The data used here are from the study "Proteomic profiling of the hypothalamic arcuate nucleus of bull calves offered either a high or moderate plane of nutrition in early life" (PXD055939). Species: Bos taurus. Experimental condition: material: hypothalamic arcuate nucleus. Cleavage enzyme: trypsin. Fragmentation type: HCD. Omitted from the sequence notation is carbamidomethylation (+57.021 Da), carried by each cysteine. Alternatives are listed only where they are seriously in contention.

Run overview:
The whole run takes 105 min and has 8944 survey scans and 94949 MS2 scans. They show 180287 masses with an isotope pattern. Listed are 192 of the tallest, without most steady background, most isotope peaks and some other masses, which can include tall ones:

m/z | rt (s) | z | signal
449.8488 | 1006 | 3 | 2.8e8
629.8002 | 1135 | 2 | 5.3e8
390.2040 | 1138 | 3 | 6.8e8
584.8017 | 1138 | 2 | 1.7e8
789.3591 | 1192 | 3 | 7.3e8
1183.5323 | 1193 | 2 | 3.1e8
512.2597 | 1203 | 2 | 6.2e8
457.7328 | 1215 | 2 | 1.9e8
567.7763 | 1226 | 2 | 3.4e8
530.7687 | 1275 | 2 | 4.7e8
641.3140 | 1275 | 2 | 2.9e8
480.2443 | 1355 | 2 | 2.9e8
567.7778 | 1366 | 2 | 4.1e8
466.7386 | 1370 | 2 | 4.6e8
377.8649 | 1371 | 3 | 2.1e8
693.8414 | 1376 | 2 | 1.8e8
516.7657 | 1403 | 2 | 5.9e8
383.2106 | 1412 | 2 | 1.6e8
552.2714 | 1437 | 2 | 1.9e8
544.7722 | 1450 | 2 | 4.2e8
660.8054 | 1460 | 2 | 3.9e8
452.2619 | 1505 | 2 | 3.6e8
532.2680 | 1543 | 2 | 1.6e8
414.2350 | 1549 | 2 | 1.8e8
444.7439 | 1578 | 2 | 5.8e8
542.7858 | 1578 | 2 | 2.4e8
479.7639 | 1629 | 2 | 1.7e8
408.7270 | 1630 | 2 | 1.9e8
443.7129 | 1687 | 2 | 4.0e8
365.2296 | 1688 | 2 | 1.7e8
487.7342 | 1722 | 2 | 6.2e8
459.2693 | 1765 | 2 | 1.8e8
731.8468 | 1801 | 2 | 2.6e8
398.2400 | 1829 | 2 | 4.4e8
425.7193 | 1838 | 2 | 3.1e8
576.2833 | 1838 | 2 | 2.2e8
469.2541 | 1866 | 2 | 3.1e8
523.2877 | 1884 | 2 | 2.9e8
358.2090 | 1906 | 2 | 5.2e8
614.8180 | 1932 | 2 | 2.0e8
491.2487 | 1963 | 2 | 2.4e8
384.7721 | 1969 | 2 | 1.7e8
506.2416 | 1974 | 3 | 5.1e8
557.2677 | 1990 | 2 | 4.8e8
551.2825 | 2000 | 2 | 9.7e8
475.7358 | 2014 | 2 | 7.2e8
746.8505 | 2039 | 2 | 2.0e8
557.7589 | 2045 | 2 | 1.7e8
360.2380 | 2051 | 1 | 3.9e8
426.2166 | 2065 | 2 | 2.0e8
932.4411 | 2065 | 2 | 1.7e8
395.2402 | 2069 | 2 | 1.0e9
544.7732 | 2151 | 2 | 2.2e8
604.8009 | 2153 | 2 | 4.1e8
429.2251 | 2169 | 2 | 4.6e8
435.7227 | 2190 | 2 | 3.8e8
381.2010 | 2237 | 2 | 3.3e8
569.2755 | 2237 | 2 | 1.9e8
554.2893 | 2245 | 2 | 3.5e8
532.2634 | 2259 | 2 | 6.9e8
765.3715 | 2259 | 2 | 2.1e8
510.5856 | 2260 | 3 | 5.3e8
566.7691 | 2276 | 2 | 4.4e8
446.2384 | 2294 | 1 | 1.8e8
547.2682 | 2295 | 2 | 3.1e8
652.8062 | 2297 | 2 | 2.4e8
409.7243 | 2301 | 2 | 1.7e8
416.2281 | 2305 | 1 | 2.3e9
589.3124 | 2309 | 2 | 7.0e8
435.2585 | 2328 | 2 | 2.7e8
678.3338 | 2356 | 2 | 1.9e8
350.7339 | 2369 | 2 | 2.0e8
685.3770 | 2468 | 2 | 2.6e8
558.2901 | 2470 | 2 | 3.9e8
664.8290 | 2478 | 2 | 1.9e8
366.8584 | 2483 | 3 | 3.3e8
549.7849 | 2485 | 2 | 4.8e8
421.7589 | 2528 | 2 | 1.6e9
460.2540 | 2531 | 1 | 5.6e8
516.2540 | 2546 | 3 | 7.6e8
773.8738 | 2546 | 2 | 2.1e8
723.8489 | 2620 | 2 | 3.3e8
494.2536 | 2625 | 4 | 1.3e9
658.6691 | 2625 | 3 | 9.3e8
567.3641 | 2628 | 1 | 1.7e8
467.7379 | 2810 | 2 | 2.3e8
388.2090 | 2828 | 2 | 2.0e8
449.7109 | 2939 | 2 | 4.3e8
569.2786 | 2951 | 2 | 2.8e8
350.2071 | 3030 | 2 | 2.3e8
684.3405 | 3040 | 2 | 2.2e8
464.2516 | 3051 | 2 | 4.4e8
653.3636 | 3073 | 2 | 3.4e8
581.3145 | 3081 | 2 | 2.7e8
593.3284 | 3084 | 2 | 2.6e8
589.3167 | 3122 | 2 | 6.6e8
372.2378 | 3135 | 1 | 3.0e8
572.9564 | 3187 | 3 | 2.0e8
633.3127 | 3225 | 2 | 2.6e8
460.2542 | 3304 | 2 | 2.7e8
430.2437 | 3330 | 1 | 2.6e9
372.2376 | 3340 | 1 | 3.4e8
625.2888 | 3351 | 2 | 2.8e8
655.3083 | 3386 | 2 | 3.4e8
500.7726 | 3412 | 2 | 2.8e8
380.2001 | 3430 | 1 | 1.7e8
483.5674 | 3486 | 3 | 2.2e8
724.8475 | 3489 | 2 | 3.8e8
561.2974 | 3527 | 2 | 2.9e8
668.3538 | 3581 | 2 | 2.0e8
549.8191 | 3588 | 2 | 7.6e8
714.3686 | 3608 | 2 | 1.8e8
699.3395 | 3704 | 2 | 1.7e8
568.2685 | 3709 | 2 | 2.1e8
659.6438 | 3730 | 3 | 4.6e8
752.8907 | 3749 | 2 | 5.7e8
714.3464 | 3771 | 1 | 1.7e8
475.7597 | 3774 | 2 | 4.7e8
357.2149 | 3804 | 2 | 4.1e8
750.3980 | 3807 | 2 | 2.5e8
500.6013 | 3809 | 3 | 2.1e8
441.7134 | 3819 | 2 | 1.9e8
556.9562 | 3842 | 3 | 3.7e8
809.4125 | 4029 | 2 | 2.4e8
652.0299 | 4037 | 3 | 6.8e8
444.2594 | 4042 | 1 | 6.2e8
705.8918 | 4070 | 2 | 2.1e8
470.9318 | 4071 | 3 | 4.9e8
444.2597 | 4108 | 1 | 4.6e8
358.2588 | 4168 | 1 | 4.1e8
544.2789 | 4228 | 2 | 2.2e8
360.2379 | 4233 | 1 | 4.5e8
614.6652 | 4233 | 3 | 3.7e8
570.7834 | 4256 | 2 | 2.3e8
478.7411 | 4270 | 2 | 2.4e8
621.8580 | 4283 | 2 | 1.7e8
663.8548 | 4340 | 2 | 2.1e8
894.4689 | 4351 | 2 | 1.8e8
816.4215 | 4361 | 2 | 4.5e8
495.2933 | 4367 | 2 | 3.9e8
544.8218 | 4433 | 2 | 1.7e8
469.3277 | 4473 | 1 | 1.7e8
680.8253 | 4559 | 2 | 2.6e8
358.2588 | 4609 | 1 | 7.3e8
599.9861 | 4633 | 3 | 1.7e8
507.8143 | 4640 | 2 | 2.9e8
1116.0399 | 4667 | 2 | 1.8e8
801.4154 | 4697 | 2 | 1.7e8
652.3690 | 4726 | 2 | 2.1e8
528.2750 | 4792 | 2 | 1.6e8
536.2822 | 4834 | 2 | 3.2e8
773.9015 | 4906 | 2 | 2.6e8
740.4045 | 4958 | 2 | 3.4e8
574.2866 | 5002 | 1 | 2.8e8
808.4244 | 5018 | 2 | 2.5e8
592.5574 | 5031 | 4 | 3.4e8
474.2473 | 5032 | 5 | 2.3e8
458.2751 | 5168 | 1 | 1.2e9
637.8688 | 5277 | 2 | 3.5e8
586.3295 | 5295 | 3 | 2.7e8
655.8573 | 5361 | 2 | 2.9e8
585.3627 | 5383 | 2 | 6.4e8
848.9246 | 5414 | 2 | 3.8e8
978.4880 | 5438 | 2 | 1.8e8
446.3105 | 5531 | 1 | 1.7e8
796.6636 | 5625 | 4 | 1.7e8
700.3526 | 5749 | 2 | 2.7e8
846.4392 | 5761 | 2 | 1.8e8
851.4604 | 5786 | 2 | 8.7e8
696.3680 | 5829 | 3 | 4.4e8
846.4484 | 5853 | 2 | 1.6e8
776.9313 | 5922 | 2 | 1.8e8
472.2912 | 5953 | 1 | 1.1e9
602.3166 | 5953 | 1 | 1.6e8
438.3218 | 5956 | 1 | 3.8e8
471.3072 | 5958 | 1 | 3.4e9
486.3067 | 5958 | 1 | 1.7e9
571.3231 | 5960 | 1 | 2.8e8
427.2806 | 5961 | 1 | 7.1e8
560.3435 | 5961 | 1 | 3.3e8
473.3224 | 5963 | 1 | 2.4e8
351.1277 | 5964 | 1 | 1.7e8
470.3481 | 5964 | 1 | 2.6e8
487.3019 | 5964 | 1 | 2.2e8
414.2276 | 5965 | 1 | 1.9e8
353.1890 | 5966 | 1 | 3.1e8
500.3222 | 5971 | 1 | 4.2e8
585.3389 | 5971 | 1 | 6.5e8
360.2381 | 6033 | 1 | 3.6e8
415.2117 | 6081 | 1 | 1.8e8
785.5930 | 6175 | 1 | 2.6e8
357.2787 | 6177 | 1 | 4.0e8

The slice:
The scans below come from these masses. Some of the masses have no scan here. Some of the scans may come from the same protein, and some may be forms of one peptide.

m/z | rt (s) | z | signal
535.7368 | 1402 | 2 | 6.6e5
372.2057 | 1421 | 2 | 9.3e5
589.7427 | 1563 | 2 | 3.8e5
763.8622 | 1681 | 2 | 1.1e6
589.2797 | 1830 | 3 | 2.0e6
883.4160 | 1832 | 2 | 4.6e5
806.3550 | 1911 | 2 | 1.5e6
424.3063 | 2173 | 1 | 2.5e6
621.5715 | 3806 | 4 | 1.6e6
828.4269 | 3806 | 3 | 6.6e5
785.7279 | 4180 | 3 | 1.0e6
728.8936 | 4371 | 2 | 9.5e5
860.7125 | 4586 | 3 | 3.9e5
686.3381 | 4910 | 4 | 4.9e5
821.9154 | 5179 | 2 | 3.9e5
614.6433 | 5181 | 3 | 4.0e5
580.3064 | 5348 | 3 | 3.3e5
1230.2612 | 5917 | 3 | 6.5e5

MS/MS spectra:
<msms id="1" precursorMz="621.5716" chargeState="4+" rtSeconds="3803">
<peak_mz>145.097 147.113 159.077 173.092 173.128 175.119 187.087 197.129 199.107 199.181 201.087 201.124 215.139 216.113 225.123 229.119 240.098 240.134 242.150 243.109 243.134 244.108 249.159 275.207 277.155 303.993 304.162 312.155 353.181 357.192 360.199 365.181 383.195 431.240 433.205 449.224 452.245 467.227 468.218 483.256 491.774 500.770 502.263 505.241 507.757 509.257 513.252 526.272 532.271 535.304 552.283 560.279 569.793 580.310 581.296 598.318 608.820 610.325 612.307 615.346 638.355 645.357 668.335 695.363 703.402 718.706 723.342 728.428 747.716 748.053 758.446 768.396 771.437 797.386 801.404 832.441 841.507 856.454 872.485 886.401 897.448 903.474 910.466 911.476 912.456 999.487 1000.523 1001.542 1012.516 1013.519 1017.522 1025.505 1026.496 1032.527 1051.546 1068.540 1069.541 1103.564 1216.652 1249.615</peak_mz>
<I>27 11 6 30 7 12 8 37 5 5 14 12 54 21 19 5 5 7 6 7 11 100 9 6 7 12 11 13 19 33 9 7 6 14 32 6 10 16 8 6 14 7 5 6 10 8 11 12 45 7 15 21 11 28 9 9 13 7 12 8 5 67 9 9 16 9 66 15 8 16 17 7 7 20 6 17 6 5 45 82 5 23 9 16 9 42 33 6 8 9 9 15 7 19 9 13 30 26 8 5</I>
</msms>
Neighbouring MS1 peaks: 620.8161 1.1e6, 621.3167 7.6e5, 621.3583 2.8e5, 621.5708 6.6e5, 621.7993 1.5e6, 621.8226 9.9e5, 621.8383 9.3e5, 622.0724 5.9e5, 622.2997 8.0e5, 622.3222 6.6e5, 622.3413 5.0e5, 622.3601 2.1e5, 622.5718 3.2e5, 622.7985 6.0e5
Explained peaks:
* 147.113 = y1
* 275.207 = y2
* 703.402 = y6
* 832.441 = y7
* 903.474 = y8
* 452.245 = y8++
* 1032.527 = y9
* 1103.564 = y10
* 552.283 = y10++
* 1216.652 = y11
* 608.820 = y11++
* 718.706 = y19+++
* 747.716 = y20+++
* 243.134 = b2
* 615.346 = y5-NH3
* 507.757 = y9-H2O++
* 1068.540 = y19-H2O++
* 225.123 = b2-H2O
* 312.155 = b3-H2O
* 383.195 = b4-H2O
* 668.335 = b6-H2O
* 1249.615 = b11-H2O
* 215.139 = a2
* 748.053 = y20+++ M+1
Top candidate: ELSAERPLNEQIAEAEADEIKK (fairly confident, 90%)
From: Secretogranin-3 (SCG3, A6QLI2)
Apparently also in the isolation window: GWLYYEAGQR (2+), giving y1 175.119, b2 244.108, b3 357.192, y3 360.199, y4 431.240, y5 560.279, y6 723.342, y7 886.401, y8 999.487

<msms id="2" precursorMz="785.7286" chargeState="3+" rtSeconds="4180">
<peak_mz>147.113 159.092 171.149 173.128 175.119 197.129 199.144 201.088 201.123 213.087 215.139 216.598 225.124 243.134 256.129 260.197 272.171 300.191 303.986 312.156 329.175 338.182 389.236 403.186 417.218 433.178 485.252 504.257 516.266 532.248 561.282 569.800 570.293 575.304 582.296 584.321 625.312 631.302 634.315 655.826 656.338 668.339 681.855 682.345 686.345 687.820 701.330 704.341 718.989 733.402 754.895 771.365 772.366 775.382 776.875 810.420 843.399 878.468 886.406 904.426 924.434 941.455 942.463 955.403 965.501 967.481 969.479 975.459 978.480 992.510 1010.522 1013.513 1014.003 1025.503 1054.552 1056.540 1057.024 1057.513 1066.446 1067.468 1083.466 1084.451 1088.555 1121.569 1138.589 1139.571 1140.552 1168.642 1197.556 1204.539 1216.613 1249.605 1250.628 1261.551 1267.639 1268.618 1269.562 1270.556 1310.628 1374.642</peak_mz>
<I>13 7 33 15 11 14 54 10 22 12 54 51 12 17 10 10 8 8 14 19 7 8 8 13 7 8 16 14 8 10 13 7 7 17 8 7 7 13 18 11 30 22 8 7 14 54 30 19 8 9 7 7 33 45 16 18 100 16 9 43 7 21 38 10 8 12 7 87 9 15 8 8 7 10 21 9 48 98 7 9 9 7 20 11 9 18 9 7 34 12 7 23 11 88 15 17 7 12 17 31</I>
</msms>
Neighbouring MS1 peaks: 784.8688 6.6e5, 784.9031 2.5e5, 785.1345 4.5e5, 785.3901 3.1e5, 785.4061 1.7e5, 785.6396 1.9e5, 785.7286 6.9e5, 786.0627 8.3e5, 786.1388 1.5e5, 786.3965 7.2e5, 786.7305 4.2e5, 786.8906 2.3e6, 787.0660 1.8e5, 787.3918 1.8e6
Against scan 1, this peptide measures about 128.09 Da lighter. Recurring here: that scan's b2 and y1. Moved by the same mass: scan 1's y6 to 575.304 (y5 here), y7 to 704.341 (y6 here), y8 to 775.382 (y7 here), y9 to 904.426 (y8 here), y10 to 975.459 (y9 here).
Explained peaks:
* 147.113 = y1
* 260.197 = y2
* 389.236 = y3
* 504.257 = y4
* 575.304 = y5
* 704.341 = y6
* 775.382 = y7
* 904.426 = y8
* 975.459 = y9
* 1088.555 = y10
* 1216.613 = y11
* 1013.513 = y18++
* 1057.024 = y19++
* 243.134 = b2
* 686.345 = b6
* 1010.522 = b9
* 1139.571 = b10
* 570.293 = b10++
* 1267.639 = b11
* 634.315 = b11++
* 886.406 = y8-H2O
* 969.479 = y17-NH3++
* 225.124 = b2-H2O
* 312.156 = b3-H2O
* 668.339 = b6-H2O
* 878.468 = b8-H2O
* 992.510 = b9-H2O
* 1121.569 = b10-H2O
* 561.282 = b10-H2O++
* 1249.605 = b11-H2O
* 625.312 = b11-H2O++
* 681.855 = b12-H2O++
* 682.345 = b12-NH3++
* 215.139 = a2
Top candidate: ELSAERPLNEQIAEAEADEIK (confident, 99%)
From: Secretogranin-3 (SCG3, A6QLI2)

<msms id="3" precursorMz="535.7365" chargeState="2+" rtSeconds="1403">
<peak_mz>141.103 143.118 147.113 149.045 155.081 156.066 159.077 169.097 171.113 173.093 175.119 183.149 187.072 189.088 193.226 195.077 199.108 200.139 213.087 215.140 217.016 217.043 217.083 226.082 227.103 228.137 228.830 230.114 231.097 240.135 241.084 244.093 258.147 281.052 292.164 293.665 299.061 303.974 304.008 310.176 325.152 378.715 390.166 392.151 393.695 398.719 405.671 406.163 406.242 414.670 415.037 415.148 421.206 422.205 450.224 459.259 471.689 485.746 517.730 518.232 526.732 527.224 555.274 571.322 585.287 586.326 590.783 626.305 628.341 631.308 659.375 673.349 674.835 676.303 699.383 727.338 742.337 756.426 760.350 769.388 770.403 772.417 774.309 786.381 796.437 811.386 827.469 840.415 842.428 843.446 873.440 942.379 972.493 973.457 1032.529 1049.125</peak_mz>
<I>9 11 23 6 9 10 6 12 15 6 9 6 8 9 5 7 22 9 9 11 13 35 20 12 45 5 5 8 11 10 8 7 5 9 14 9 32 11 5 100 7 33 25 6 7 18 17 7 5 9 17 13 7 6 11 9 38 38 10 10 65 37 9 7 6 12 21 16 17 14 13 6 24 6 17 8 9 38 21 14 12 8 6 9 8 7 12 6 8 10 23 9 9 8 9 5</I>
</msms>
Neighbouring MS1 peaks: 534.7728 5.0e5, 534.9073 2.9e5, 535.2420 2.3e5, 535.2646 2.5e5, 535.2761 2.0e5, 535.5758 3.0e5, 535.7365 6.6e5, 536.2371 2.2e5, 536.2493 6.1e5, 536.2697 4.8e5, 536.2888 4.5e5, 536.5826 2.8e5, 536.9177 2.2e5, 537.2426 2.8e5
Explained peaks: no ion series assigned
Top candidate: not identified

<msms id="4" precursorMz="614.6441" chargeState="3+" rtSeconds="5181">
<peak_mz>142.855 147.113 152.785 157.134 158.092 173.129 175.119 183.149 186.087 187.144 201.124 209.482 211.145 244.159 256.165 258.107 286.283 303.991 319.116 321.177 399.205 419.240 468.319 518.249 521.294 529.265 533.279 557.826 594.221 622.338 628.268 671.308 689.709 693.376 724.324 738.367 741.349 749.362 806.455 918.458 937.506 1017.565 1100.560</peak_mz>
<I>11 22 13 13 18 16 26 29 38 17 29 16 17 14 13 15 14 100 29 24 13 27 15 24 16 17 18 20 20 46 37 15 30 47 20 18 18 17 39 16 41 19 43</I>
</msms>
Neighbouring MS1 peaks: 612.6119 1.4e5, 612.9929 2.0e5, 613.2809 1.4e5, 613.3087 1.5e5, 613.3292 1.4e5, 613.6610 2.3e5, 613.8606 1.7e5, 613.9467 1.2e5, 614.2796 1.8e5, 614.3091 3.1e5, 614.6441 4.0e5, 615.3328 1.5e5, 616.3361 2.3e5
Explained peaks:
* 147.113 = y1
* 321.177 = y3
* 521.294 = y5
* 622.338 = y6
* 693.376 = y7
* 806.455 = y8
* 937.506 = y9
* 1100.560 = y10
* 186.087 = b2
* 628.268 = b6
* 741.349 = b7
* 724.324 = b7-NH3
* 158.092 = a2
Top candidate: NADVNNIYMLATTVSSK as its M+1 isotope (confident, 99%)
From: PGM2L1 protein (PGM2L1, A5PKH8)

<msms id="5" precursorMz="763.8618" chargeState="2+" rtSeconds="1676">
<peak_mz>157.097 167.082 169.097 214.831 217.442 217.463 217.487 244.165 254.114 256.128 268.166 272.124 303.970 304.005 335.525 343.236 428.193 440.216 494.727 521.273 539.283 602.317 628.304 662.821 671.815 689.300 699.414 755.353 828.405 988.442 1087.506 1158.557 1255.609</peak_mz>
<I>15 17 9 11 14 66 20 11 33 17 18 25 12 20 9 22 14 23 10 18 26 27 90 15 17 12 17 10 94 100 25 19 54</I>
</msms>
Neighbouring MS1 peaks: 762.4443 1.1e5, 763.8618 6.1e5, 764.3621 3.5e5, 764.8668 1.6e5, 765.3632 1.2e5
Explained peaks:
* 244.165 = y2
* 602.317 = y6
* 828.405 = y8
* 988.442 = y9
* 494.727 = y9++
* 1087.506 = y10
* 1158.557 = y11
* 1255.609 = y12
* 628.304 = y12++
* 671.815 = y13++
* 272.124 = b3
* 440.216 = b5
* 539.283 = b6
* 662.821 = y13-H2O++
* 167.082 = b2-H2O
* 254.114 = b3-H2O
* 521.273 = b6-H2O
* 157.097 = a2
* 755.353 = parent-NH3++
* 169.097 = internal PA
* 256.128 = internal SPA
* 268.166 = internal PAV
* 428.193 = internal PAVC
Top candidate: PSSPAVCPEPSSSPK (confident, 99%)
From: Microtubule-associated protein (MAPT, A0A452DJJ9)

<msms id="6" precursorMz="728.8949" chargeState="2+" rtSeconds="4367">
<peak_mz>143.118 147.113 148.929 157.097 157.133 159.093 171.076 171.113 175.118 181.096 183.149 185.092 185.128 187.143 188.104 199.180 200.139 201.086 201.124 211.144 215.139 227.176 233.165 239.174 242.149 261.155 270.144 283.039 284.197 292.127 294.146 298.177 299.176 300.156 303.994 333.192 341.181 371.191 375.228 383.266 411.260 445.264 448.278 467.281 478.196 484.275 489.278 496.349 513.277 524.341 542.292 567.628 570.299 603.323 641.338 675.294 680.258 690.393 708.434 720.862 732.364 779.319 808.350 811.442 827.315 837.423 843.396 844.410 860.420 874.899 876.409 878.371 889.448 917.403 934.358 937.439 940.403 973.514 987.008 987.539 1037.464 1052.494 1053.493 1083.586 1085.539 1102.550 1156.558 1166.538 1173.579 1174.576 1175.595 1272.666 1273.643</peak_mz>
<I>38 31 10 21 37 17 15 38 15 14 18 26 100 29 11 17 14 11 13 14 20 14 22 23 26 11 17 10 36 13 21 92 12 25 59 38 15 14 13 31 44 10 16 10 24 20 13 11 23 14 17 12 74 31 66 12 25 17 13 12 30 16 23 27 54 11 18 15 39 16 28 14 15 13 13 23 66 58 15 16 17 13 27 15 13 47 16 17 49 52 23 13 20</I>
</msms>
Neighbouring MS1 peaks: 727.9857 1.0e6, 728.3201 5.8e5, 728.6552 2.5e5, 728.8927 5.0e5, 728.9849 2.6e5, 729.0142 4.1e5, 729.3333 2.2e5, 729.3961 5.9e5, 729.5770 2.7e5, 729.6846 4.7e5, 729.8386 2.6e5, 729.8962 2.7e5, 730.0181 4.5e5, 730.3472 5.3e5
Explained peaks:
* 147.113 = y1
* 333.192 = y2
* 489.278 = y4
* 603.323 = y5
* 732.364 = y6
* 860.420 = y7
* 973.514 = y8
* 1102.550 = y9
* 1173.579 = y10
* 1272.666 = y11
* 185.128 = b2
* 284.197 = b3
* 484.275 = b5
* 843.396 = y7-NH3
* 1085.539 = y9-NH3
* 1156.558 = y10-NH3
* 837.423 = b8-NH3
* 157.133 = a2
* 242.149 = internal AVA
* 300.156 = internal VAE
* 371.191 = internal ELQ
* 159.093 = W immonium
* 1174.576 = y10 M+1
Top candidate: LAVAELQENGVWK (confident, 99%)
From: PGM2L1 protein (PGM2L1, A5PKH8)

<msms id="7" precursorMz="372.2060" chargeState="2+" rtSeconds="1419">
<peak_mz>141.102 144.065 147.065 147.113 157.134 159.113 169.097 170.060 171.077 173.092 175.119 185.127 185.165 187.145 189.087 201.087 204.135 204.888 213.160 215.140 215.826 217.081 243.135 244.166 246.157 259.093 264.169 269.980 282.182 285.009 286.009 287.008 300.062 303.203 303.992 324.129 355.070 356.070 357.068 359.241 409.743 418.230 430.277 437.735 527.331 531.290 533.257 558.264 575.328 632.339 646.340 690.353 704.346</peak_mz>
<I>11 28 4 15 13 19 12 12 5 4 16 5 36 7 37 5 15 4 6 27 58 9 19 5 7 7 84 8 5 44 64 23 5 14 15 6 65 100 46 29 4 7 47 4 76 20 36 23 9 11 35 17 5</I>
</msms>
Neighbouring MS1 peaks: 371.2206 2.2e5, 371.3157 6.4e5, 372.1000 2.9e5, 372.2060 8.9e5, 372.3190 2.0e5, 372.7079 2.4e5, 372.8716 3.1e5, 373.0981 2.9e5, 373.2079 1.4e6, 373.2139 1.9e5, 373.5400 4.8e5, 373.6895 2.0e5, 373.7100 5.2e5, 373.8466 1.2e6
Explained peaks:
* 175.119 = y1
* 246.157 = y2
* 359.241 = y3
* 430.277 = y4
* 527.331 = y5
* 264.169 = y5++
* 217.081 = b2
* 189.087 = a2
* 282.182 = internal PAL
Top candidate: DTPALAR (confident, 98%)
From: E3 ubiquitin-protein ligase HUWE1 (HUWE1, A0AAA9SGA6)

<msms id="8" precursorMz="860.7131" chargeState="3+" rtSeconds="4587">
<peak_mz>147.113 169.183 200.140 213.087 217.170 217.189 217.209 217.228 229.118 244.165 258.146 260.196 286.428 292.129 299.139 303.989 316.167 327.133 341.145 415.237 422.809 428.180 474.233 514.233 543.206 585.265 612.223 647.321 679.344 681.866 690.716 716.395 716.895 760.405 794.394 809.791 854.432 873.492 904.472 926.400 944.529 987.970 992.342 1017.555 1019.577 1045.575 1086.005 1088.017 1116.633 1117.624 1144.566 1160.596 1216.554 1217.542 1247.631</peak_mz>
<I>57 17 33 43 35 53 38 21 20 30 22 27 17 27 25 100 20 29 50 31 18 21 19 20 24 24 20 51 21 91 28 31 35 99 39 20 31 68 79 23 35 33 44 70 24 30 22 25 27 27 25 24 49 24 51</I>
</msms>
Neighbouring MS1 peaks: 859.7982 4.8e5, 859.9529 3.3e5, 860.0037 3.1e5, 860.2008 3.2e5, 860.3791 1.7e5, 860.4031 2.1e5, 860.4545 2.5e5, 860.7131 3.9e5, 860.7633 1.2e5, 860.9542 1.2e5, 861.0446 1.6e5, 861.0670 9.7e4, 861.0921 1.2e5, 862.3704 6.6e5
Explained peaks:
* 147.113 = y1
* 260.196 = y2
* 647.321 = y5
* 760.405 = y6
* 873.492 = y7
* 944.529 = y8
* 1045.575 = y9
* 1160.596 = y10
* 1247.631 = y11
* 794.394 = y14++
* 327.133 = b2
* 992.342 = b8
* 679.344 = y12-H2O++
* 299.139 = a2
* 341.145 = internal PDQ
* 428.180 = internal SPDQ
* 543.206 = internal PDQSD
Top candidate: YYAEM(+15.99)CASPDQSDTALLEEELK as its M+1 isotope (confident, 99%)
From: PGM2L1 protein (PGM2L1, A5PKH8)

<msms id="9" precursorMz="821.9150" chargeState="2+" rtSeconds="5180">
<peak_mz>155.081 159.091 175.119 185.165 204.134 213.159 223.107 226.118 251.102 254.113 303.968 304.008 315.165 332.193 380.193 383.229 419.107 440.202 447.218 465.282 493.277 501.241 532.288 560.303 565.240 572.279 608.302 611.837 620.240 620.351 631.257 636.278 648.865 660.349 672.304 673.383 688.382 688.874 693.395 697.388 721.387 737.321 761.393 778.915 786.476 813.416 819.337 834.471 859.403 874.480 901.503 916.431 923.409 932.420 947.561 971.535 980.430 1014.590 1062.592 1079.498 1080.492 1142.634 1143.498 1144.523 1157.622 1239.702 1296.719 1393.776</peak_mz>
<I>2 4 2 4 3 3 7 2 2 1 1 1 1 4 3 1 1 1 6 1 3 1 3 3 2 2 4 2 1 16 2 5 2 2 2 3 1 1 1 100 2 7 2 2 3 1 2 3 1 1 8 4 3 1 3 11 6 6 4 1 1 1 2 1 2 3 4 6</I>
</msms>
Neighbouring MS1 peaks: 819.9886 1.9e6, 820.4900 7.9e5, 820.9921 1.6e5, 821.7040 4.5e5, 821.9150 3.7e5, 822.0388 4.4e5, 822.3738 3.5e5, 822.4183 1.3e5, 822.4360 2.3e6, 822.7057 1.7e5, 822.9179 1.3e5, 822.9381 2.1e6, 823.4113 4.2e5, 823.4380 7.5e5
Explained peaks:
* 175.119 = y1
* 532.288 = y4
* 660.349 = y6
* 761.393 = y7
* 874.480 = y8
* 971.535 = y9
* 1157.622 = y10
* 672.304 = b6
* 813.416 = parent-NH3++
* 159.091 = W immonium
Top candidate: AGLEDWPLTGAPPYR (fairly confident, 90%)
From: Tetratricopeptide repeat protein 7B (TTC7B, G3N047)
Apparently also in the isolation window: SYPGPQLDILIDQGK (2+), giving y2 204.134, b2 251.102, y3 332.193, y4 447.218, y5 560.303, y7 786.476, y8 901.503, y9 1014.590, y11 1239.702, y12 1296.719, y13 1393.776

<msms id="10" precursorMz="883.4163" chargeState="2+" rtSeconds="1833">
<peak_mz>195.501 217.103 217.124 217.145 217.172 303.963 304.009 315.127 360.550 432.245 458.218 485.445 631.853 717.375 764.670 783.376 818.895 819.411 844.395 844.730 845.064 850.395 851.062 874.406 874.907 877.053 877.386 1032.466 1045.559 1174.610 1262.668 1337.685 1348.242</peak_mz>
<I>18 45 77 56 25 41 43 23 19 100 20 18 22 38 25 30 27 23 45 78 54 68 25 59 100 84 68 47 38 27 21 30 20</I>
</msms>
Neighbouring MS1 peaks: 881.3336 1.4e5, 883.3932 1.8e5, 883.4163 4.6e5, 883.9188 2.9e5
Explained peaks:
* 432.245 = y4
* 1045.559 = y9
* 1174.610 = y10
* 1337.685 = y11
* 783.376 = y13++
* 818.895 = y14++
* 315.127 = b3
* 874.406 = parent-H2O++
* 874.907 = parent-NH3++
Top candidate: EANNYEEELNKPTSK (confident, 99%)
From: Secretogranin-3 (SCG3, A6QLI2)

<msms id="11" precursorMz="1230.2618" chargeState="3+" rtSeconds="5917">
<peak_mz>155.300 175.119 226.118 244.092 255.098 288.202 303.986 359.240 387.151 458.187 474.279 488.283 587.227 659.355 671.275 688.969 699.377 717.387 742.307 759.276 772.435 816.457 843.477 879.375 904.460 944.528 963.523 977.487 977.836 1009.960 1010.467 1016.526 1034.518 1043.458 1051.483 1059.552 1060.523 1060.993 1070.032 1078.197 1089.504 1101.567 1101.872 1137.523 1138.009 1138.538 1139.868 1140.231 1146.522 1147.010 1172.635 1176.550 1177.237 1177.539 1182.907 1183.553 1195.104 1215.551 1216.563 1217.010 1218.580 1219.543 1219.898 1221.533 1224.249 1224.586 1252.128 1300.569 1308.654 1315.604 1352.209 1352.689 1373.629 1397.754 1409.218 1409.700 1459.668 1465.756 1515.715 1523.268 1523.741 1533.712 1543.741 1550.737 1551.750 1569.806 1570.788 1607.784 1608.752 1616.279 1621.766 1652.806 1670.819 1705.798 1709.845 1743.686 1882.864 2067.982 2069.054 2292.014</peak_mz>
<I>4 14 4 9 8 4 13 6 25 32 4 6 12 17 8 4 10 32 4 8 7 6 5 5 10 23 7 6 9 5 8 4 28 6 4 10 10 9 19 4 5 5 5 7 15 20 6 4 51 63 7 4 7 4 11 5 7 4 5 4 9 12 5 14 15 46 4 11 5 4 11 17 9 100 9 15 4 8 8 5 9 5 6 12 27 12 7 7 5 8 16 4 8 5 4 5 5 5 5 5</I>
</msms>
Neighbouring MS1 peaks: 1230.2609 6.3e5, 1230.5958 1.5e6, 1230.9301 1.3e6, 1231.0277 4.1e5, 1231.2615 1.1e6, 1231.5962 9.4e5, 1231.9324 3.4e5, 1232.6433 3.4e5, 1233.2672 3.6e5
Explained peaks:
* 175.119 = y1
* 288.202 = y2
* 474.279 = y3
* 659.355 = y5
* 772.435 = y6
* 843.477 = y7
* 944.528 = y8
* 1059.552 = y9
* 1172.635 = y10
* 1397.754 = y12
* 699.377 = y12++
* 1569.806 = y14
* 1670.819 = y15
* 904.460 = y16++
* 1034.518 = y18++
* 1070.032 = y19++
* 1195.104 = y21++
* 1308.654 = y23++
* 1352.209 = y24++
* 1409.218 = y25++
* 1465.756 = y26++
* 1523.268 = y27++
* 1551.750 = y28++
* 1616.279 = y29++
* 387.151 = b3
* 458.187 = b4
* 587.227 = b5
* 759.276 = b7
* 1300.569 = b12
* 1550.737 = b14
* 1621.766 = b15
* 1009.960 = b18++
* 2292.014 = b21
* 1146.522 = b21++
* 1315.604 = b24++
* 1515.715 = b28++
* 977.487 = y17-NH3++
* 1607.784 = y29-NH3++
* 255.098 = b2-H2O
* 1051.483 = b19-H2O++
* 1137.523 = b21-H2O++
* 1138.009 = b21-NH3++
* 1224.249 = parent-H2O+++
* 1224.586 = parent-NH3+++
* 226.118 = internal PQ
* 244.092 = internal EN
* 671.275 = internal PYHTGD
* 1010.467 = b18++ M+1
Top candidate: (+42.01)-TENAEGDLNSNLLHAPYHTGDPQLDTAIGQWLR (confident, 99%)
From: PGM2L1 protein (PGM2L1, A5PKH8)

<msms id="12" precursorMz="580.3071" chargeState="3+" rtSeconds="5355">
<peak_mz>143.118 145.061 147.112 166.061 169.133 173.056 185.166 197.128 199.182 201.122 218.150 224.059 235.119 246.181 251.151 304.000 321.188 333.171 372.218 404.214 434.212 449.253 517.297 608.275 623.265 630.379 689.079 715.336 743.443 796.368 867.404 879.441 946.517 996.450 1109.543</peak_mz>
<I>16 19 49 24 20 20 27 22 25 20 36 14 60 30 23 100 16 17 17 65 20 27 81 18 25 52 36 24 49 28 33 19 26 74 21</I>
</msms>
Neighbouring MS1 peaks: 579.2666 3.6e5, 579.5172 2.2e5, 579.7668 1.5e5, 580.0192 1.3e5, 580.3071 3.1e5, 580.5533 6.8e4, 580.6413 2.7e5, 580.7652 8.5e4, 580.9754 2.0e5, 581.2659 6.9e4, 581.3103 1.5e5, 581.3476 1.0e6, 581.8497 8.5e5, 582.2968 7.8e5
Explained peaks:
* 147.112 = y1
* 218.150 = y2
* 404.214 = y4
* 517.297 = y5
* 630.379 = y6
* 333.171 = b6++
* 796.368 = b7
* 867.404 = b8
* 434.212 = b8++
* 996.450 = b9
* 1109.543 = b10
* 201.122 = y2-NH3
* 199.182 = a2
Top candidate: LIAHDDMAELLLGEAK (confident, 99%)
From: Tetratricopeptide repeat protein 7B (TTC7B, G3N047)

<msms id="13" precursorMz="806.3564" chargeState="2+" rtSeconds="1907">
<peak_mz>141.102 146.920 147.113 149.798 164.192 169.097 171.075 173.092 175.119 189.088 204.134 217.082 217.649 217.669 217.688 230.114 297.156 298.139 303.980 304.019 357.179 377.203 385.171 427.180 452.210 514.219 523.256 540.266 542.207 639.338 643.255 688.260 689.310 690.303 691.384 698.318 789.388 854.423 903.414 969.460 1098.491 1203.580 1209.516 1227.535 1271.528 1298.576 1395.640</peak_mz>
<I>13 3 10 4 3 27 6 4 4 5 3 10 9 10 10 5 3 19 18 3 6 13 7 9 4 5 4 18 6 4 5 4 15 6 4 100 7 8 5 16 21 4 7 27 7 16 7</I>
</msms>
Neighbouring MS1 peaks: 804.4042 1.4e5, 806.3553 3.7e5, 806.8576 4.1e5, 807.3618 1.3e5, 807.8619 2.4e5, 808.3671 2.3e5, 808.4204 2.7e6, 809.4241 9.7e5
Explained peaks:
* 147.113 = y1
* 377.203 = y3
* 540.266 = y4
* 639.338 = y5
* 854.423 = y7
* 969.460 = y8
* 1098.491 = y9
* 1227.535 = y10
* 1298.576 = y11
* 1395.640 = y12
* 698.318 = y12++
* 217.082 = b2
* 385.171 = b4
* 514.219 = b5
* 643.255 = b6
* 1209.516 = y10-H2O
* 689.310 = y12-H2O++
* 189.088 = a2
* 357.179 = a4
* 141.102 = internal PA-CO
* 169.097 = internal PA
* 298.139 = internal PAE
* 427.180 = internal PAEE
* 542.207 = internal PAEED
Top candidate: TDPAEEDTNVYTEK (confident, 99%)
From: Syndecan-2 (SDC2, Q58DD4)

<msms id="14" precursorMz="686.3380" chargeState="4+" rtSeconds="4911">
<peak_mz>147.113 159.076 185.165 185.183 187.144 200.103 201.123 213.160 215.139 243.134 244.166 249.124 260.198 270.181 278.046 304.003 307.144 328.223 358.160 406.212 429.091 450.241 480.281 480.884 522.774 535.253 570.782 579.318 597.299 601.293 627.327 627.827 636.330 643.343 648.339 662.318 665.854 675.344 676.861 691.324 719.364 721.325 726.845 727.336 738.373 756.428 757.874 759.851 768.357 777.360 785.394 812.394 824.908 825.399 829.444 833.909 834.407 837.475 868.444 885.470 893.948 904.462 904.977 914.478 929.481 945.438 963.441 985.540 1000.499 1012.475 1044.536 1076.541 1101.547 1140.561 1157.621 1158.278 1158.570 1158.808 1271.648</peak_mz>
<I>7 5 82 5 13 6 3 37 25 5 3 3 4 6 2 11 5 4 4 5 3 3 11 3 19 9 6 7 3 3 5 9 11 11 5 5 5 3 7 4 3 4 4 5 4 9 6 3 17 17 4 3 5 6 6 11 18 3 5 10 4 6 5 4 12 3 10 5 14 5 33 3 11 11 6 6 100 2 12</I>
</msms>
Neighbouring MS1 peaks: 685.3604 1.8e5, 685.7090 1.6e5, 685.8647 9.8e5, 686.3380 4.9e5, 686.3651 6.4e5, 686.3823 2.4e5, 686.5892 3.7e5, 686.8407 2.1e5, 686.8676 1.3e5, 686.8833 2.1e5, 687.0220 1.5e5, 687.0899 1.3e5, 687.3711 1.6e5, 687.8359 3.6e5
Explained peaks:
* 147.113 = y1
* 307.144 = y2
* 406.212 = y3
* 535.253 = y4
* 648.339 = y5
* 719.364 = y6
* 834.407 = y7
* 963.441 = y8
* 1076.541 = y9
* 662.318 = b12++
* 726.845 = b13++
* 777.360 = b14++
* 833.909 = b15++
* 1012.475 = b18++
* 945.438 = y8-H2O
* 768.357 = b14-H2O++
* 824.908 = b15-H2O++
* 825.399 = b15-NH3++
Top candidate: KPFPINHGETSDETLLEDAIEVCK (confident, 99%)
From: Ubiquitin carboxyl-terminal hydrolase isozyme L3 (UCHL3, Q2TBG8)

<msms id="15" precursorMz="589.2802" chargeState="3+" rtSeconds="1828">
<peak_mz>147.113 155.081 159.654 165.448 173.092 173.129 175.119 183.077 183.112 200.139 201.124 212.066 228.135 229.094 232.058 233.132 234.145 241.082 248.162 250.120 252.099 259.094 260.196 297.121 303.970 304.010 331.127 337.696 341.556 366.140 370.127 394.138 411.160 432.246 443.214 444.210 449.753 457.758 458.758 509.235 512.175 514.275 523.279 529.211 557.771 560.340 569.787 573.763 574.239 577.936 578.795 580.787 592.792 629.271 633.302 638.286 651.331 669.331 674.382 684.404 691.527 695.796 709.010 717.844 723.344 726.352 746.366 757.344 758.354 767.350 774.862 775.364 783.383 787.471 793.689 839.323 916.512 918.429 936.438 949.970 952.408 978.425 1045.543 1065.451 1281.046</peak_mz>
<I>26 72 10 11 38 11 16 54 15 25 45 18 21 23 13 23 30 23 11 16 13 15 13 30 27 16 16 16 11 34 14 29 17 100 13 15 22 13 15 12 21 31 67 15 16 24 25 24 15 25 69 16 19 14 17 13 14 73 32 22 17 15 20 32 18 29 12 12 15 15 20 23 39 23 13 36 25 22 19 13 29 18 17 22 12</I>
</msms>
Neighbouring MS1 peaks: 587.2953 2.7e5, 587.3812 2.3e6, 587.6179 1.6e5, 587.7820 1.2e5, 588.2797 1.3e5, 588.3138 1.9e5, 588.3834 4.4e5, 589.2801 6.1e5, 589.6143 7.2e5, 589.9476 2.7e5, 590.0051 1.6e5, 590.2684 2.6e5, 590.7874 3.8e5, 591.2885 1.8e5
The same neutral mass as scan 10, at another charge and at about the same time. Recurring here: scan 10's y4, y9 and y13++.
Explained peaks:
* 147.113 = y1
* 234.145 = y2
* 432.246 = y4
* 560.340 = y5
* 674.382 = y6
* 337.696 = y6++
* 787.471 = y7
* 916.512 = y8
* 458.758 = y8++
* 1045.543 = y9
* 523.279 = y9++
* 669.331 = y11++
* 726.352 = y12++
* 783.383 = y13++
* 449.753 = y8-H2O++
* 514.275 = y9-H2O++
* 578.795 = y10-H2O++
* 717.844 = y12-NH3++
* 774.862 = y13-NH3++
* 183.077 = b2-H2O
* 297.121 = b3-H2O
* 411.160 = b4-H2O
* 173.092 = a2
* 200.139 = internal LN-CO
* 228.135 = internal LN
* 229.094 = internal NN
* 241.082 = internal EE-H2O
* 259.094 = internal EE
* 775.364 = y13-NH3++ M+1
Top candidate: EANNYEEELNKPTSK (confident, 99%)
From: Secretogranin-3 (SCG3, A6QLI2)

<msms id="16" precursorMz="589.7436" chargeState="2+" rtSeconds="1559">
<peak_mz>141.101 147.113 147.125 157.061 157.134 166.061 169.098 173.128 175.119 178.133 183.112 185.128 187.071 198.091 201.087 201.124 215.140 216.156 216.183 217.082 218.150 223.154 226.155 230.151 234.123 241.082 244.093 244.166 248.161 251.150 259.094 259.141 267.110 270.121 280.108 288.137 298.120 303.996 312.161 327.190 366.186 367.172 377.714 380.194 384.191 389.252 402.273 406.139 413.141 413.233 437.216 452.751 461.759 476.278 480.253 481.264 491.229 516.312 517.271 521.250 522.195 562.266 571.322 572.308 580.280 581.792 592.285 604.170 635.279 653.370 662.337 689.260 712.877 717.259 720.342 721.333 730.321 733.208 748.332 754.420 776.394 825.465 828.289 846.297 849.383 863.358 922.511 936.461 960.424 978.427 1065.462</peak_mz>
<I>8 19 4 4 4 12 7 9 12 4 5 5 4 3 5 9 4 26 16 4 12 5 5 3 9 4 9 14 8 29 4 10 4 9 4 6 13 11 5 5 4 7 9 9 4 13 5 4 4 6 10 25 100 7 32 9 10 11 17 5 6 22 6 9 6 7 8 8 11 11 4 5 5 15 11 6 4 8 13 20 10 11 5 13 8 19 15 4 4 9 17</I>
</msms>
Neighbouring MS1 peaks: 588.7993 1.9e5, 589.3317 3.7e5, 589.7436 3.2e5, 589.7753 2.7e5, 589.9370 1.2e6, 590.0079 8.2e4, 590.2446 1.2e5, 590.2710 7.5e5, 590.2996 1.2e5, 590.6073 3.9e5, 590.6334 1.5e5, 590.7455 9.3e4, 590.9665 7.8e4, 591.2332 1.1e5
Explained peaks:
* 147.113 = y1
* 244.166 = y2
* 491.229 = y4
* 562.266 = y5
* 748.332 = y7
* 863.358 = y8
* 226.155 = y2-H2O
* 730.321 = y7-H2O
* 298.120 = b2-H2O
* 288.137 = a2
Top candidate: EWDGEASCPK (fairly confident, 90%)
From: Apoptosis and caspase activation inhibitor (AVEN, E1BMD5)

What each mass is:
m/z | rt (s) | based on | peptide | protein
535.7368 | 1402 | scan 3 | not assigned | -
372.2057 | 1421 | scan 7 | DTPALAR | HUWE1
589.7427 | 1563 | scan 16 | EWDGEASCPK | AVEN
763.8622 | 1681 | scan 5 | PSSPAVCPEPSSSPK | MAPT
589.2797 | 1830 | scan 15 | EANNYEEELNKPTSK | SCG3
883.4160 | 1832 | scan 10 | EANNYEEELNKPTSK | SCG3
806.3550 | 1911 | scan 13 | TDPAEEDTNVYTEK | SDC2
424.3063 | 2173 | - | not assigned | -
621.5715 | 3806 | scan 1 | ELSAERPLNEQIAEAEADEIKK | SCG3
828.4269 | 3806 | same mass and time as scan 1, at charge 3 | ELSAERPLNEQIAEAEADEIKK | SCG3
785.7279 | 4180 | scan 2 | ELSAERPLNEQIAEAEADEIK | SCG3
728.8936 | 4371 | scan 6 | LAVAELQENGVWK | PGM2L1
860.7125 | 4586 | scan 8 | YYAEM(+15.99)CASPDQSDTALLEEELK as its M+1 isotope | PGM2L1
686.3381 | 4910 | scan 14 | KPFPINHGETSDETLLEDAIEVCK | UCHL3
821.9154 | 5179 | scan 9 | AGLEDWPLTGAPPYR | TTC7B
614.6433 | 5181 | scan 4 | NADVNNIYMLATTVSSK as its M+1 isotope | PGM2L1
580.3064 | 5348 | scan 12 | LIAHDDMAELLLGEAK | TTC7B
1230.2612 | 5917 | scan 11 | (+42.01)-TENAEGDLNSNLLHAPYHTGDPQLDTAIGQWLR | PGM2L1

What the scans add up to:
- Scans 1, 2, 10 and 15: 3 peptides of Secretogranin-3 (SCG3, A6QLI2). These scans cover residues 38-59 and 207-221 of its 471 residues.
- Scans 4, 6, 8 and 11: 4 peptides of PGM2L1 protein (PGM2L1, A5PKH8). These scans cover residues 2-34, 338-350, 376-392 and 578-599 of its 622 residues.
- Scans 9 and 12: 2 peptides of Tetratricopeptide repeat protein 7B (TTC7B, G3N047). These scans cover residues 37-52 and 123-137 of its 860 residues.